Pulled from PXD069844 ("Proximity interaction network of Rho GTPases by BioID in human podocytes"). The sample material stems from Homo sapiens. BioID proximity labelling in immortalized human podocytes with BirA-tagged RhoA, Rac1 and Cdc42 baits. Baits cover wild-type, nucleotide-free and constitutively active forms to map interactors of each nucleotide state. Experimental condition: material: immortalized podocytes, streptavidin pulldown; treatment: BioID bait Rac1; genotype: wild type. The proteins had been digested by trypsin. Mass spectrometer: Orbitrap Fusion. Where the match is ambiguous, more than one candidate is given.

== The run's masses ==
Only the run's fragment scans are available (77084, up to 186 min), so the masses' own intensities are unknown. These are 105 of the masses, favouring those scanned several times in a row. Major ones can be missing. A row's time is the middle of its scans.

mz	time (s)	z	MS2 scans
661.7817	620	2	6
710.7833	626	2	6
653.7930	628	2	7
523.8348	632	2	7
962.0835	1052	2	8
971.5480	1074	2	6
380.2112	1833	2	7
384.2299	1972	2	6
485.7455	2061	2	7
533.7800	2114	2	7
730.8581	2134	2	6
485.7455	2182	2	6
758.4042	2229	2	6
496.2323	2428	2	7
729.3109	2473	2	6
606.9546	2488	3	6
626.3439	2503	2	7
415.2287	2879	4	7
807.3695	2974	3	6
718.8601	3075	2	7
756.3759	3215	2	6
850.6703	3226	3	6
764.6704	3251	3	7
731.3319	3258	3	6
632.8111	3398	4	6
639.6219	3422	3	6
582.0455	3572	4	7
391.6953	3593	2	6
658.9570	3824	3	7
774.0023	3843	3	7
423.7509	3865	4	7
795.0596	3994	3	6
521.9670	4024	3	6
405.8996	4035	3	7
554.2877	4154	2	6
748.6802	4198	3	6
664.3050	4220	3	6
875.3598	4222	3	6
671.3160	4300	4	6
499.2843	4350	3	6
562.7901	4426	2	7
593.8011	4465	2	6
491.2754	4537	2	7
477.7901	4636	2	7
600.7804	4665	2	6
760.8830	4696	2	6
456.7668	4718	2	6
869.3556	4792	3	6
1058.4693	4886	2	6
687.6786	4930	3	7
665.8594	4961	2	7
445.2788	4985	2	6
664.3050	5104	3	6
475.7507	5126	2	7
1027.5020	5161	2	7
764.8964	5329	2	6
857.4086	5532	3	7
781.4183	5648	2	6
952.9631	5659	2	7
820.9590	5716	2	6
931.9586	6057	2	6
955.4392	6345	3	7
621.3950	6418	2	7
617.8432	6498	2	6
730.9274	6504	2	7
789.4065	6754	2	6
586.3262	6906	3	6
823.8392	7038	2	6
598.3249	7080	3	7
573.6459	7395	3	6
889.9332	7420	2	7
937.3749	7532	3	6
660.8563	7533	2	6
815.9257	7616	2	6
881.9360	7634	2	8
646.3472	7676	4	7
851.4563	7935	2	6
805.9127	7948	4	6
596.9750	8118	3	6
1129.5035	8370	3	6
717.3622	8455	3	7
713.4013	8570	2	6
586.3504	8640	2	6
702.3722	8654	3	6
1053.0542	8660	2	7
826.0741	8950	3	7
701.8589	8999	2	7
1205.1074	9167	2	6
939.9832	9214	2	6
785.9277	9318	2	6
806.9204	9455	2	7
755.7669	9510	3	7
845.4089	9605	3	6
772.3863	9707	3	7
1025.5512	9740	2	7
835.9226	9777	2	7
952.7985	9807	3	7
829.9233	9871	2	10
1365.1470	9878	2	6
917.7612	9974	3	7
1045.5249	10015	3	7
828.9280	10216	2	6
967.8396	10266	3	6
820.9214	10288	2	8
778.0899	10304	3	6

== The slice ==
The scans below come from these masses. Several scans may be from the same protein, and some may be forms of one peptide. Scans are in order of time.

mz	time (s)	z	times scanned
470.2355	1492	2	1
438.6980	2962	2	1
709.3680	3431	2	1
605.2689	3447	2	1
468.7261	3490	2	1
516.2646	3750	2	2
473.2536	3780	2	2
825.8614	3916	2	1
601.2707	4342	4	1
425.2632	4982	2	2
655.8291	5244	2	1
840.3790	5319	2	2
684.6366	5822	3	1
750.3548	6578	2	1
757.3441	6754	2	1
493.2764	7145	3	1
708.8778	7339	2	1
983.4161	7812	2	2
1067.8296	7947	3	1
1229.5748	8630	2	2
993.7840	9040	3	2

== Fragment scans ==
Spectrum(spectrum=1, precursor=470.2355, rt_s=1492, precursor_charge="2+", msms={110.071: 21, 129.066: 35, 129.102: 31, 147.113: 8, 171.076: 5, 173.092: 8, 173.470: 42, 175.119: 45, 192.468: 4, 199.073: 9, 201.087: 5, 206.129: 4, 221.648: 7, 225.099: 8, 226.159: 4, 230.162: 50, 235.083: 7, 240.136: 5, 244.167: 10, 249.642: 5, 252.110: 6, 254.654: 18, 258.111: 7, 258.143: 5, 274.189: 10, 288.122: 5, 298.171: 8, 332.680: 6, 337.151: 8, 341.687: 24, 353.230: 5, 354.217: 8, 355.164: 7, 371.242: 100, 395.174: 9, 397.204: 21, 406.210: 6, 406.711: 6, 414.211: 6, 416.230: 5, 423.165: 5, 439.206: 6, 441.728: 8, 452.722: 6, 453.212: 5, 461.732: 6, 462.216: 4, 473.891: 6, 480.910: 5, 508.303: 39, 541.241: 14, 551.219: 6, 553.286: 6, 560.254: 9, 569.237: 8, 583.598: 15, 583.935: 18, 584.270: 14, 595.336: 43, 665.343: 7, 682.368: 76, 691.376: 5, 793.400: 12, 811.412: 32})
Labelled peaks:
175.119  y1
274.189  y2
371.242  y3
508.303  y4
254.654  y4²⁺
595.336  y5
298.171  y5²⁺
682.368  y6
341.687  y6²⁺
811.412  y7
406.210  y7²⁺
441.728  y8²⁺
129.066  b2
258.111  b3
569.237  b6
353.230  y3-H2O
354.217  y3-NH3
665.343  y6-NH3
332.680  y6-H2O²⁺
793.400  y7-H2O
397.204  y7-H2O²⁺
541.241  a6
173.092  int(AE-CO)
201.087  int(AE)
225.099  int(SH)
288.122  int(AES)
110.071  Imm-H
406.711  y7²⁺ M+1
Leading candidate: GAESSHPVR
Certainty: 0.99
Not ruled out: none
Source protein: Cation-independent mannose-6-phosphate receptor (IGF2R, P11717)

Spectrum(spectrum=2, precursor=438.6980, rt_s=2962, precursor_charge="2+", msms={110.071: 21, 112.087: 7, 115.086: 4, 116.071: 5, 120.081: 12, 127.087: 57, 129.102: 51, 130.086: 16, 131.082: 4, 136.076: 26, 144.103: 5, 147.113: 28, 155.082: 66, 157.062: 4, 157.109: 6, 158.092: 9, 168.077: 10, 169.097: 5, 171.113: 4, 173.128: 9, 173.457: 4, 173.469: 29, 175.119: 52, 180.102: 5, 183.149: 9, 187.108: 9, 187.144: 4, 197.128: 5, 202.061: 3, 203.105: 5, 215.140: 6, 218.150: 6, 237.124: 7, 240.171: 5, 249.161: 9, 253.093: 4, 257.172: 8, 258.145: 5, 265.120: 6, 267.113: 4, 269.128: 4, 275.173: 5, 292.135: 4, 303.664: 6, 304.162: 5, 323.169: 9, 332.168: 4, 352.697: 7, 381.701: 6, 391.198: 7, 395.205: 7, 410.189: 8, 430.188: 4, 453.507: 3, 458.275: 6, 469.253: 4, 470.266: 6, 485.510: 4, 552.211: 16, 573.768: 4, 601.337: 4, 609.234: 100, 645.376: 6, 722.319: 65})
Labelled peaks:
175.119  y1
304.162  y2
391.198  y3
552.211  y4
609.234  y5
722.319  y6
410.189  y7²⁺
155.082  b2
157.109  y1-H2O
158.092  y1-NH3
127.087  a2
240.171  a3
430.188  parent-NH3²⁺
171.113  int(LG)
112.087  Imm-R-NH3
Leading candidate: GPLGC(cm)SER
Certainty: 0.99
Not ruled out: none
Source protein: Cation-independent mannose-6-phosphate receptor (IGF2R, P11717)

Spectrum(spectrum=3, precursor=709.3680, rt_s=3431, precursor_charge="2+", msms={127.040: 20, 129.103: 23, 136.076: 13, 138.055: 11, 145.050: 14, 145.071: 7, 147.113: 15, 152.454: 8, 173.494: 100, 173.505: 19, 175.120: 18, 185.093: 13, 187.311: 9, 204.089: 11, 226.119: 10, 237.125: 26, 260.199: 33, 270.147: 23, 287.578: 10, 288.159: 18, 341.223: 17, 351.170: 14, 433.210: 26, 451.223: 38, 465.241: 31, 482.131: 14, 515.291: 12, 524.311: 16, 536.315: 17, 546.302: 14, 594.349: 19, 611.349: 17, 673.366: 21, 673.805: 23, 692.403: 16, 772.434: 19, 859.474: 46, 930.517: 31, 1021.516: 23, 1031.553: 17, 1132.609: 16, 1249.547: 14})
Labelled peaks:
175.120  y1
515.291  y5
673.366  y7
772.434  y8
859.474  y9
1031.553  y11
1132.609  y12
185.093  b2
Leading candidate: SPTTTASVSATAAPR
Certainty: 0.99
Not ruled out: none
Source protein: ETS-related transcription factor Elf-2 (ELF2, Q15723)

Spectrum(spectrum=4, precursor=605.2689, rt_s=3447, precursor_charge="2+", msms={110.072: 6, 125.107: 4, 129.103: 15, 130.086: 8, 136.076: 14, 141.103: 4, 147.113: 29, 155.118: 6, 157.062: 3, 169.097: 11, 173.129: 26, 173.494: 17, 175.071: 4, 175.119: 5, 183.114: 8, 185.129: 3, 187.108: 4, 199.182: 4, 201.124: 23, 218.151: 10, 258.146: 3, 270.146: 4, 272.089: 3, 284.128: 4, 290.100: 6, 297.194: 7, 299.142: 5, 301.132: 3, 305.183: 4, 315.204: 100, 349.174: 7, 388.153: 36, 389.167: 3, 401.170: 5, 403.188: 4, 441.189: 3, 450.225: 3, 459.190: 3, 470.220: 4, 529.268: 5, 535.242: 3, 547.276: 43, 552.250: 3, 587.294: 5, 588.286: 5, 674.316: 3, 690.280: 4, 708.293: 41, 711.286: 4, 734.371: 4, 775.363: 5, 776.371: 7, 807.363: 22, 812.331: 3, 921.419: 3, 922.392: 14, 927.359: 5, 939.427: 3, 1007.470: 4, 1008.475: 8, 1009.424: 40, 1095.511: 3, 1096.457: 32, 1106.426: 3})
Labelled peaks:
147.113  y1
349.174  y3
450.225  y4
547.276  y5
708.293  y6
807.363  y7
922.392  y8
1009.424  y9
1096.457  y10
201.124  b2
403.188  b4
129.103  y1-H2O
130.086  y1-NH3
529.268  y5-H2O
690.280  y6-H2O
183.114  b2-H2O
270.146  b3-H2O
173.129  a2
157.062  int(SS-H2O)
175.071  int(SS)
272.089  int(SSD-H2O)
290.100  int(SSD)
389.167  int(SSDV)
401.170  int(PTSD)
Leading candidate: LSSDVC(cm)PTSDK
Certainty: 0.99
Not ruled out: none
Source protein: Cation-independent mannose-6-phosphate receptor (IGF2R, P11717)

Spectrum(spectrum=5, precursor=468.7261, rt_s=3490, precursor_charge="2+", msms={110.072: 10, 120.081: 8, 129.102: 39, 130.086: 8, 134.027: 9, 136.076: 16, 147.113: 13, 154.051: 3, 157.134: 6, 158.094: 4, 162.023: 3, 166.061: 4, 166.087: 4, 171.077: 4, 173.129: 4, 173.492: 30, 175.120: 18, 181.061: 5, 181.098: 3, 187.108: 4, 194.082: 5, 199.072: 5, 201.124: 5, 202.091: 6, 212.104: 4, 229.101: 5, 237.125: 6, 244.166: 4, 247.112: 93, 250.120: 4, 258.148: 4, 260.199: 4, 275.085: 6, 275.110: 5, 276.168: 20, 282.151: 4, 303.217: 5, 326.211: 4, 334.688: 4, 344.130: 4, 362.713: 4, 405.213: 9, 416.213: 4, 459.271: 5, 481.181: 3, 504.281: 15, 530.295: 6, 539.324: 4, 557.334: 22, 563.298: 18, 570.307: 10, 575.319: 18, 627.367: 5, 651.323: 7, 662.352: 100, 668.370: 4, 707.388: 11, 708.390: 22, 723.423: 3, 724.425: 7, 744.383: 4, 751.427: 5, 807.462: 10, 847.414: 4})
Labelled peaks:
175.120  y1
276.168  y2
405.213  y3
504.281  y4
575.319  y5
662.352  y6
275.110  b2
158.094  y1-NH3
344.130  b3-H2O
134.027  a1
247.112  a2
173.129  int(IS-CO)
201.124  int(IS)
258.148  int(SAV)
Leading candidate: C(cm)ISAVETR
Certainty: 0.99
Not ruled out: none
Source protein: Rho GTPase-activating protein 10 (ARHGAP10, A1A4S6)

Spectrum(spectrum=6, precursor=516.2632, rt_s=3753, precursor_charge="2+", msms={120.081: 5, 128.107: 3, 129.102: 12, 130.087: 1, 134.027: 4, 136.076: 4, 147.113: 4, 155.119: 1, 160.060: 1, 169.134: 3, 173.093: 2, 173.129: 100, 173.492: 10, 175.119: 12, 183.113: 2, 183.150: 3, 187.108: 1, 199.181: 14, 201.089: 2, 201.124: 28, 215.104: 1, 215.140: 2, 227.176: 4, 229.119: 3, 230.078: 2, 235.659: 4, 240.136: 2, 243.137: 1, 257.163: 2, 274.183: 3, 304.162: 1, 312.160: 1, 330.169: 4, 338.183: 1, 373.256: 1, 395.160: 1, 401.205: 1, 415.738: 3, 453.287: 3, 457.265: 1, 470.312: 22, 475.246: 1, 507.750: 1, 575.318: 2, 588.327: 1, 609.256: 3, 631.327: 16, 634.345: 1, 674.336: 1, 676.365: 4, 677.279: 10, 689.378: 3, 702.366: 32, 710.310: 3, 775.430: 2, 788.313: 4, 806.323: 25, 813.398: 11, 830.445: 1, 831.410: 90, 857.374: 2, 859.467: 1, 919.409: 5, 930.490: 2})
Labelled peaks:
175.119  y1
373.256  y3
470.312  y4
235.659  y4²⁺
631.327  y5
702.366  y6
831.410  y7
930.490  y8
201.124  b2
330.169  b3
401.205  b4
257.163  y2-NH3
453.287  y4-NH3
813.398  y7-H2O
183.113  b2-H2O
312.160  b3-H2O
173.129  a2
507.750  parent-NH3²⁺
173.093  int(EA-CO)
201.089  int(EA)
229.119  int(VE)
Leading candidate: TVEAC(cm)PVVR
Certainty: 0.99
Not ruled out: none
Source protein: Cation-independent mannose-6-phosphate receptor (IGF2R, P11717)
Probable co-eluting peptide: SSFTVDC(cm)SK (2+), giving y1 147.113, y3 395.160, y5 609.256, y6 710.310, y7 857.374

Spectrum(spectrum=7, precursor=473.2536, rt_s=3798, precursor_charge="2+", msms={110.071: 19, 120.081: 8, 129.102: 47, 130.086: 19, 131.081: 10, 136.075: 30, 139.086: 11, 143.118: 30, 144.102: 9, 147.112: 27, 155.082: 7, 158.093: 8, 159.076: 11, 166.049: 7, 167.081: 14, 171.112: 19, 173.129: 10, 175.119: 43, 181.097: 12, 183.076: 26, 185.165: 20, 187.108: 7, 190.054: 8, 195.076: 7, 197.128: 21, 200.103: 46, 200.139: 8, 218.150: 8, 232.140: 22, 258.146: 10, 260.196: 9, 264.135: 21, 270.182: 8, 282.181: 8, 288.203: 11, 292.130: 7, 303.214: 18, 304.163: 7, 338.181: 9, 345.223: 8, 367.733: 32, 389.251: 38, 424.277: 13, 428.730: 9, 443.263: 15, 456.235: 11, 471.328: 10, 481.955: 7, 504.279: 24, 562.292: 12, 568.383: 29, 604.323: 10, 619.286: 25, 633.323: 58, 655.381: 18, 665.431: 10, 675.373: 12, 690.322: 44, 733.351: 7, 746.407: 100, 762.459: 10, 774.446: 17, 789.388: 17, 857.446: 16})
Labelled peaks:
175.119  y1
288.203  y2
389.251  y3
504.279  y4
633.323  y5
746.407  y6
200.103  b2
158.093  y1-NH3
857.446  y7-NH3
428.730  y7-H2O²⁺
183.076  b2-NH3
Leading candidate: AQIEDTLR
Certainty: 0.95
Not ruled out: none
Source protein: Coiled-coil domain-containing protein 124 (CCDC124, Q96CT7)
Probable co-eluting peptide: SAVAWEER (2+), giving b2 159.076, b3 258.146, y2 304.163, y4 619.286, y5 690.322, y6 789.388

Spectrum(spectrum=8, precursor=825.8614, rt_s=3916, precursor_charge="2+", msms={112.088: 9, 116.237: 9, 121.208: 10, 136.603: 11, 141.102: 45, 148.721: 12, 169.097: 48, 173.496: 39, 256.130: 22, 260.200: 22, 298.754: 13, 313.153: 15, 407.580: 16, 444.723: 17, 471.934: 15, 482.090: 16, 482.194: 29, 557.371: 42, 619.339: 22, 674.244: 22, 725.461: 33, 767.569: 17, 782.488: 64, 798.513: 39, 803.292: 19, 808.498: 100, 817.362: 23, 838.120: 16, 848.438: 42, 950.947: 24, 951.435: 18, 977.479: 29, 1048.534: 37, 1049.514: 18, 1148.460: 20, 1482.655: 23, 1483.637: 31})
Labelled peaks:
260.200  y2
619.339  y5
848.438  y7
977.479  y8
1048.534  y9
1482.655  y13
169.097  b2
256.130  b3
313.153  b4
674.244  b7
803.292  b8
141.102  a2
817.362  parent-NH3²⁺
Leading candidate: PASGC(cm)EAETQTEELK
Certainty: 0.99
Not ruled out: none
Source protein: Cation-independent mannose-6-phosphate receptor (IGF2R, P11717)

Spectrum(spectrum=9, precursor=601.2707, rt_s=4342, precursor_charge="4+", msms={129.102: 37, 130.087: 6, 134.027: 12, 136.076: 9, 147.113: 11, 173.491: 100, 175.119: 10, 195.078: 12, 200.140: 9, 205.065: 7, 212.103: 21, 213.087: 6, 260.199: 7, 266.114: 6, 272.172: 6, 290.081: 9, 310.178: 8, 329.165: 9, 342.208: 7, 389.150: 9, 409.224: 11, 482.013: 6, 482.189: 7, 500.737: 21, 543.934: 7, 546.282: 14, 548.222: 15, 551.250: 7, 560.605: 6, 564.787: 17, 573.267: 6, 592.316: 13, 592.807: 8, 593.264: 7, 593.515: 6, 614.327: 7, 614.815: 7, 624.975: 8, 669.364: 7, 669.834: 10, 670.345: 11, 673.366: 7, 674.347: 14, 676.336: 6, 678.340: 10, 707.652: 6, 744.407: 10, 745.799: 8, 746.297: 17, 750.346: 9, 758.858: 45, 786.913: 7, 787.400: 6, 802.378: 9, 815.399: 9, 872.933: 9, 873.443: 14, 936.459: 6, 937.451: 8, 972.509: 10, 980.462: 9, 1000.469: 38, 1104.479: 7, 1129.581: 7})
Labelled peaks:
175.119  y1
409.224  y3
546.282  y4
674.347  y5
1000.469  y8
500.737  y8²⁺
564.787  y9²⁺
614.327  y10²⁺
678.340  y11²⁺
758.858  y12²⁺
815.399  y13²⁺
543.934  y13³⁺
936.459  y16²⁺
212.103  b2
750.346  b14²⁺
329.165  y5-NH3²⁺
669.834  y11-NH3²⁺
195.078  b2-NH3
266.114  b3-NH3
389.150  int(NIC(cm))
Leading candidate: NPAC(cm)SGANIC(cm)QVKPNDQHFSR
Certainty: 0.99
Not ruled out: none
Source protein: Cation-independent mannose-6-phosphate receptor (IGF2R, P11717)

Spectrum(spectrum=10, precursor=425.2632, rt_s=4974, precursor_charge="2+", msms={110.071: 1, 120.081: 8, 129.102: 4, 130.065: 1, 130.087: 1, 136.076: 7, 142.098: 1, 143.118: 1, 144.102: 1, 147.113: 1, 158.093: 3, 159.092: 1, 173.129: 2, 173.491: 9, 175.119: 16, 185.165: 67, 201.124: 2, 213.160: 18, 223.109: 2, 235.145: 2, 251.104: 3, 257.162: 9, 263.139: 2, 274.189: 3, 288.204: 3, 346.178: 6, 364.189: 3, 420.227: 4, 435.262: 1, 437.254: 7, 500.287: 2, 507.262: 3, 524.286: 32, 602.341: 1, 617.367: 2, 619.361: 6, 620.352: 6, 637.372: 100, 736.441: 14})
Labelled peaks:
175.119  y1
274.189  y2
437.254  y3
524.286  y4
637.372  y5
736.441  y6
213.160  b2
158.093  y1-NH3
257.162  y2-NH3
420.227  y3-NH3
507.262  y4-NH3
619.361  y5-H2O
185.165  a2
173.129  int(LS-CO)
201.124  int(LS)
223.109  int(SY-CO)
235.145  int(YV-CO)
251.104  int(SY)
263.139  int(YV)
346.178  int(LSY-H2O)
364.189  int(LSY)
136.076  Imm-Y
Leading candidate: LVLSYVR
Certainty: 0.98
Not ruled out: none
Source protein: Cation-independent mannose-6-phosphate receptor (IGF2R, P11717) (or a close relative)

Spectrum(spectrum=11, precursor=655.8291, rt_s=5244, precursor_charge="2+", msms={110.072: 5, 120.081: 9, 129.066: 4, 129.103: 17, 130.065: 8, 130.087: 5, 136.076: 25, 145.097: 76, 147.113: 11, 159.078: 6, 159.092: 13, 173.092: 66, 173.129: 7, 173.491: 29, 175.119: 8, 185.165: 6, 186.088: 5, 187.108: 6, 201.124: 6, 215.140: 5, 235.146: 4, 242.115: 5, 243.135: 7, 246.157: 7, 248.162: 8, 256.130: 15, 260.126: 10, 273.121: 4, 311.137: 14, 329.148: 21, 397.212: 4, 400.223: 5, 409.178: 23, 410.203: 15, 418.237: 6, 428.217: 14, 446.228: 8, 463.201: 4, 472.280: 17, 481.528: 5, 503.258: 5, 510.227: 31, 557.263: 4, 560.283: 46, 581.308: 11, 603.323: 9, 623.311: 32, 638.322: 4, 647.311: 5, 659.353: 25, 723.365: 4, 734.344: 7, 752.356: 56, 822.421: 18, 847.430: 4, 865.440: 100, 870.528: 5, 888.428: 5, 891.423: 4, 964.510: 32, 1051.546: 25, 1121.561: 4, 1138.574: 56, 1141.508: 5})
Labelled peaks:
147.113  y1
248.162  y2
409.178  y3
510.227  y4
623.311  y5
752.356  y6
865.440  y7
964.510  y8
1051.546  y9
1138.574  y10
173.092  b2
260.126  b3
446.228  b5
129.103  y1-H2O
130.087  y1-NH3
734.344  y6-H2O
847.430  y7-H2O
242.115  b3-H2O
329.148  b4-H2O
428.217  b5-H2O
145.097  a2
159.078  int(AS)
187.108  int(SV)
215.140  int(LT)
243.135  int(IE)
Leading candidate: TASSVIELTC(cm)TK
Certainty: 0.99
Not ruled out: none
Source protein: Cation-independent mannose-6-phosphate receptor (IGF2R, P11717)

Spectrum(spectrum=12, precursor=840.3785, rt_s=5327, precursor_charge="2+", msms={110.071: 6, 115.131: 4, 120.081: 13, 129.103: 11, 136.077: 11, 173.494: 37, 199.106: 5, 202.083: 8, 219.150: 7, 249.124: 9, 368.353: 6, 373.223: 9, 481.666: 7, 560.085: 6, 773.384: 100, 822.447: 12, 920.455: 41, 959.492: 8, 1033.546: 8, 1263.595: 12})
Labelled peaks:
373.223  y3
773.384  y7
920.455  y8
1033.546  y9
1263.595  y11
202.083  b2
120.081  Imm-F
Leading candidate: NSSQDDLFPTSDTPR
Certainty: 0.90
Not ruled out: none
Source protein: RNA polymerase II-associated protein 3 (RPAP3, Q9H6T3)

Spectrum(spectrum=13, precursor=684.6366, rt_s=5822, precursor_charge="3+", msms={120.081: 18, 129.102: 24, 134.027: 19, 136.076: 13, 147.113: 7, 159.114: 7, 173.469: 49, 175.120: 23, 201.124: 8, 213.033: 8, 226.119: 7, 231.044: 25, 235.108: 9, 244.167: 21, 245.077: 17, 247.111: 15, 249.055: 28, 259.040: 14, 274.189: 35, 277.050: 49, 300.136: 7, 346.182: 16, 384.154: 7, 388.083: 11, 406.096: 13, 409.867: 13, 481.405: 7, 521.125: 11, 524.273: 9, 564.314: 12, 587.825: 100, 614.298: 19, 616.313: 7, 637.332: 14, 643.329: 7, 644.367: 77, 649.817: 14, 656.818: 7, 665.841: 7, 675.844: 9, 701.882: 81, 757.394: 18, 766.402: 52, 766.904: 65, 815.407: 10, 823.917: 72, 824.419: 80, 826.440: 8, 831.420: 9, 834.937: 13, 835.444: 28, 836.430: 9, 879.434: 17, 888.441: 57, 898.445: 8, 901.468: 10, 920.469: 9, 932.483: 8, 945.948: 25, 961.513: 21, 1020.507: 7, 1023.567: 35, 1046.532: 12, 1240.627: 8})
Labelled peaks:
175.120  y1
274.189  y2
637.332  y5
961.513  y8
587.825  y10²⁺
644.367  y11²⁺
701.882  y12²⁺
766.402  y13²⁺
823.917  y14²⁺
888.441  y15²⁺
945.948  y16²⁺
277.050  b2
406.096  b3
521.125  b4
757.394  y13-H2O²⁺
815.407  y14-NH3²⁺
879.434  y15-H2O²⁺
259.040  b2-H2O
388.083  b3-H2O
134.027  a1
249.055  a2
226.119  int(PQ)
235.108  int(FS)
245.077  int(DE)
120.081  Imm-F
766.904  y13²⁺ M+1
824.419  y14²⁺ M+1
Leading candidate: C(cm)DEDEDIGRPQVFSEVR
Certainty: 0.99
Not ruled out: none
Source protein: Cation-independent mannose-6-phosphate receptor (IGF2R, P11717)

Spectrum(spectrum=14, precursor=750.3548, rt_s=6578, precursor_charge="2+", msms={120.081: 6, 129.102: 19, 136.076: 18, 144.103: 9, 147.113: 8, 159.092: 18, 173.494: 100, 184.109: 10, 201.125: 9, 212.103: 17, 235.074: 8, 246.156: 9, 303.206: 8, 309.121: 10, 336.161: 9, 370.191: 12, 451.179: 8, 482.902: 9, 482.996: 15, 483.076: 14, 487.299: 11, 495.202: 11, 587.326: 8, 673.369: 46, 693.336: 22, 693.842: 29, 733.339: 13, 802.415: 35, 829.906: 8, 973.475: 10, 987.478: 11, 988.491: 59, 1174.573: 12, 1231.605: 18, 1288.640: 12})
Labelled peaks:
246.156  y2
487.299  y4
673.369  y6
802.415  y7
988.491  y8
1174.573  y9
1231.605  y10
1288.640  y11
693.336  y12²⁺
212.103  b2
309.121  b4-NH3
495.202  b5-NH3
184.109  a2
159.092  Imm-W
693.842  y12²⁺ M+1
Leading candidate: NPGGWWEGELQAR
Certainty: 0.99
Not ruled out: none
Source protein: Intersectin-1 (ITSN1, Q15811)

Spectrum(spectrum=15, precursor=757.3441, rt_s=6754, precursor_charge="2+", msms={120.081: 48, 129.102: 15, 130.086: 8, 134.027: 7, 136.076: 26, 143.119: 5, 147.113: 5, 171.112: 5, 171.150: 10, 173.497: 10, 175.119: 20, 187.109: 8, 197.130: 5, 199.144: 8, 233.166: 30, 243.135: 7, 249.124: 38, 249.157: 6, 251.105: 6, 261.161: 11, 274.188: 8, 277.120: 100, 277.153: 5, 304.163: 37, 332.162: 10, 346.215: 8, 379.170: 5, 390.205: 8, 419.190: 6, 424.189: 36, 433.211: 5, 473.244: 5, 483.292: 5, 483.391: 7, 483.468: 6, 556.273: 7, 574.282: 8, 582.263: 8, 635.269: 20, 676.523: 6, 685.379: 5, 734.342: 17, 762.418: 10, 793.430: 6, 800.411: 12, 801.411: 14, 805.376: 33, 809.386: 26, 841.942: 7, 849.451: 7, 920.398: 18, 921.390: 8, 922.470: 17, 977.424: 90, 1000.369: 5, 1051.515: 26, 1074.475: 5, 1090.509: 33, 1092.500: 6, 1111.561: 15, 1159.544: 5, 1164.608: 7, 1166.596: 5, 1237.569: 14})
Labelled peaks:
175.119  y1
304.163  y2
419.190  y3
635.269  y5
734.342  y6
805.376  y7
920.398  y8
977.424  y9
1090.509  y10
1237.569  y11
277.120  b2
424.189  b3
249.124  a2
143.119  int(IG-CO)
171.112  int(IG)
233.166  int(FI-CO)
261.161  int(FI)
390.205  int(EFI)
433.211  int(FIGD)
120.081  Imm-F
Leading candidate: FEFIGDAVTDDER
Certainty: 0.99
Not ruled out: none
Source protein: Rho GTPase-activating protein 10 (ARHGAP10, A1A4S6)

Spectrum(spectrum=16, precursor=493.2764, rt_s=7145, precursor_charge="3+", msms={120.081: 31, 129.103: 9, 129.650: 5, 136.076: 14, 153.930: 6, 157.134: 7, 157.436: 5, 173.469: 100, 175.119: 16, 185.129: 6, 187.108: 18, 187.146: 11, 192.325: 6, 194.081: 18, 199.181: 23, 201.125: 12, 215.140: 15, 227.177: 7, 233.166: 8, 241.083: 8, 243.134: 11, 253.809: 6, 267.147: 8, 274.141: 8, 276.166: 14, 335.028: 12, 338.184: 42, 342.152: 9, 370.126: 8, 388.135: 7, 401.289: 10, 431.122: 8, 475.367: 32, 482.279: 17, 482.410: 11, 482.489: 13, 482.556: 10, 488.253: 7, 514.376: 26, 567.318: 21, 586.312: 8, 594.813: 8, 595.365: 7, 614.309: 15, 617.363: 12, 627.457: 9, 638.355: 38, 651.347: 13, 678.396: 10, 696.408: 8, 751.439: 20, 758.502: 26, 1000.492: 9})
Labelled peaks:
567.318  y4
638.355  y5
751.439  y6
227.177  b2
614.309  b5
129.103  y1-H2O
199.181  a2
586.312  a5
120.081  Imm-F
Leading candidate: LLEEEIIAFSK(cm)K
Certainty: 0.35
Not ruled out: LLEEEIIAFSKK(cm), probability 0.05; another sequence or form, probability 0.60
Source protein: Septin-10 (SEPTIN10, Q9P0V9), if the peptide is right

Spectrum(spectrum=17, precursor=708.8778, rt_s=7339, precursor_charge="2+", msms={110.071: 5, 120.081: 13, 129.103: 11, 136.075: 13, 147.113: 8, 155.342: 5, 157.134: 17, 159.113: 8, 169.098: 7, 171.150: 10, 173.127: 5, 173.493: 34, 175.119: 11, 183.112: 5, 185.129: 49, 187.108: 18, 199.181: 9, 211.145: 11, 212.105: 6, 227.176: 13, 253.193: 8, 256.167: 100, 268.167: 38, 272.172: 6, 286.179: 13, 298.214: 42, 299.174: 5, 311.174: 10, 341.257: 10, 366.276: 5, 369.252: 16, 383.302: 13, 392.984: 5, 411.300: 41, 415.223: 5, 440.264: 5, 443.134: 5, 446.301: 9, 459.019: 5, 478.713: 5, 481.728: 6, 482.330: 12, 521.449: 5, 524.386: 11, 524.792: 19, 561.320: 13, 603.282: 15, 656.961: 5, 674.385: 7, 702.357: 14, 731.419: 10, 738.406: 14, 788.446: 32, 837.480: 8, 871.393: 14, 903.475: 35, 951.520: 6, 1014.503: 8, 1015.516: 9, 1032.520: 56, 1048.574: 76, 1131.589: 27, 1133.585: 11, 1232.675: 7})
Labelled peaks:
175.119  y1
561.320  y4
731.419  y6
788.446  y7
903.475  y8
1032.520  y9
1131.589  y10
187.108  b2
286.179  b3
1014.503  y9-H2O
169.098  b2-H2O
268.167  b3-H2O
159.113  a2
415.223  int(SVVE)
Leading candidate: VSVVEDGGLSWLR
Certainty: 0.99
Not ruled out: none
Source protein: CWF19-like protein 2 (CWF19L2, Q2TBE0)

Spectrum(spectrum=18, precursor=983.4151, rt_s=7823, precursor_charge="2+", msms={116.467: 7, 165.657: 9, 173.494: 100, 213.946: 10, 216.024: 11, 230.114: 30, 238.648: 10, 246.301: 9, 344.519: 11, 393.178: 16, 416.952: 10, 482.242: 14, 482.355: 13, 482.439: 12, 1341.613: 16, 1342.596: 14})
Labelled peaks:
1341.613  y11
230.114  b2
393.178  b3
Leading candidate: TQYAC(cm)PPFDLTEC(cm)SFK
Certainty: 0.60
Not ruled out: another sequence or form, probability 0.40
Source protein: Cation-independent mannose-6-phosphate receptor (IGF2R, P11717), if the peptide is right

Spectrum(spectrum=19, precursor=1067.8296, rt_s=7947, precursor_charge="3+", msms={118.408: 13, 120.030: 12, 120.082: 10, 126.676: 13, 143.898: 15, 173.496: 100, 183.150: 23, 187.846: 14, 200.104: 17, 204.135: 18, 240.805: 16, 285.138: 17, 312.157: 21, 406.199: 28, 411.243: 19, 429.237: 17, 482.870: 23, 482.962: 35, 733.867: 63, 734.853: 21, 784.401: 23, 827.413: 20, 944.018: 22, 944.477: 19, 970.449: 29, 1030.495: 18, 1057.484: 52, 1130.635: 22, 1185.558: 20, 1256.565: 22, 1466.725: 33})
Labelled peaks:
204.135  y2
406.199  y4
970.449  y10
1057.484  y11
1185.558  y12
1256.565  y13
1466.725  y15
733.867  y15²⁺
784.401  y16²⁺
429.237  int(SIDL)
Leading candidate: TC(cm)SLSGEQQDVSIDLTPLAQSGGSSYISDGK
Certainty: 0.60
Not ruled out: another sequence or form, probability 0.40
Source protein: Cation-independent mannose-6-phosphate receptor (IGF2R, P11717), if the peptide is right

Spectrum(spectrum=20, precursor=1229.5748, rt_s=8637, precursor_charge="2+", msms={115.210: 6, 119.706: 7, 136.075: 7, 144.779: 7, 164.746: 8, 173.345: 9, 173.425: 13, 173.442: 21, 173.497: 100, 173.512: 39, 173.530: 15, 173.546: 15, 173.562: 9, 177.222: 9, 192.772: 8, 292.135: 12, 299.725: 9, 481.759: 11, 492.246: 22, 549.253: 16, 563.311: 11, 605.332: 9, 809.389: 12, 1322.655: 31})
Labelled peaks:
549.253  y4
809.389  y6
1322.655  y11
492.246  b5
605.332  b6
136.075  Imm-Y
Leading candidate: LSGAYLVDDSDPDTSLFINVC(cm)R
Certainty: 0.60
Not ruled out: another sequence or form, probability 0.40
Source protein: Cation-independent mannose-6-phosphate receptor (IGF2R, P11717), if the peptide is right

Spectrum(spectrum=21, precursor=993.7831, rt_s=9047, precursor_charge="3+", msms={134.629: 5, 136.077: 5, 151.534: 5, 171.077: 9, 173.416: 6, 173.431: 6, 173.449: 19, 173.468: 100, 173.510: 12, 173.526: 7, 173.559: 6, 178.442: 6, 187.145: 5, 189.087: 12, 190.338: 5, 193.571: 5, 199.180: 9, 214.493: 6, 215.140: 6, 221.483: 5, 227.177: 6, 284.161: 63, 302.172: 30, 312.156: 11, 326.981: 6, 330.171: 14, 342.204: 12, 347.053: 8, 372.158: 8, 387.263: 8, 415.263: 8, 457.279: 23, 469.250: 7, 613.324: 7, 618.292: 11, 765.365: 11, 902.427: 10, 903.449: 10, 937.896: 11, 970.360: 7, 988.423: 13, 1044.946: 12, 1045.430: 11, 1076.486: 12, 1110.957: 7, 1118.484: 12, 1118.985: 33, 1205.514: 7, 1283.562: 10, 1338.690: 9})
Labelled peaks:
457.279  y4
618.292  y5
765.365  y6
902.427  y7
1076.486  y9
1205.514  y10
1044.946  y17²⁺
1118.484  y18²⁺
189.087  b2
302.172  b3
415.263  b4
171.077  b2-H2O
284.161  b3-H2O
613.324  b6-H2O
387.263  a4
312.156  int(IDT-H2O)
330.171  int(IDT)
342.204  int(LID)
136.077  Imm-Y
Leading candidate: STLIDTLFNTNFEDYESSHFC(cm)PNVK
Certainty: 0.90
Not ruled out: none
Source protein: Septin-10 (SEPTIN10, Q9P0V9)

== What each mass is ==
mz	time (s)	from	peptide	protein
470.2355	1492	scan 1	GAESSHPVR	IGF2R
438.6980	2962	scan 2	GPLGC(cm)SER	IGF2R
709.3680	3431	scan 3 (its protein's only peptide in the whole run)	SPTTTASVSATAAPR	ELF2 (rests on one peptide)
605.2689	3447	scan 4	LSSDVC(cm)PTSDK	IGF2R
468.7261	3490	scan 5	C(cm)ISAVETR	ARHGAP10
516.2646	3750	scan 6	TVEAC(cm)PVVR	IGF2R
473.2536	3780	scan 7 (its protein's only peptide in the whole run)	AQIEDTLR	CCDC124 (rests on one peptide)
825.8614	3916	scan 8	PASGC(cm)EAETQTEELK	IGF2R
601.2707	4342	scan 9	NPAC(cm)SGANIC(cm)QVKPNDQHFSR	IGF2R
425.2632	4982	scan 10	LVLSYVR	IGF2R (or a close relative)
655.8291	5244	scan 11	TASSVIELTC(cm)TK	IGF2R
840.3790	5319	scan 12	NSSQDDLFPTSDTPR	RPAP3
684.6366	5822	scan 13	C(cm)DEDEDIGRPQVFSEVR	IGF2R
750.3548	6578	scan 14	NPGGWWEGELQAR	ITSN1
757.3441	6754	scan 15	FEFIGDAVTDDER	ARHGAP10
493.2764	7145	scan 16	LLEEEIIAFSK(cm)K (only a guess)	SEPTIN10, if the peptide is right
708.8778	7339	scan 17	VSVVEDGGLSWLR	CWF19L2
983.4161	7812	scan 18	TQYAC(cm)PPFDLTEC(cm)SFK (uncertain)	IGF2R, if the peptide is right
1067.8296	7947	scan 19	TC(cm)SLSGEQQDVSIDLTPLAQSGGSSYISDGK (uncertain)	IGF2R, if the peptide is right
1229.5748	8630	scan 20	LSGAYLVDDSDPDTSLFINVC(cm)R (uncertain)	IGF2R, if the peptide is right
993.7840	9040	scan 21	STLIDTLFNTNFEDYESSHFC(cm)PNVK	SEPTIN10

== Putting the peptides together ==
- Scans 1, 2, 4, 6, 8, 9, 10, 11 and 13: 9 peptides of Cation-independent mannose-6-phosphate receptor (IGF2R, P11717). These scans cover residues 260-266, 983-997, 1213-1221, 1265-1275, 1957-1973, 2035-2042, 2087-2098, 2185-2205 and 2428-2436 of its 2491 residues. 1 of the peptides could also come from a close relative. Scans 18, 19 and 20 may belong here too.
- Scans 5 and 15: 2 peptides of Rho GTPase-activating protein 10 (ARHGAP10, A1A4S6). These scans cover residues 69-81 and 402-409 of its 786 residues.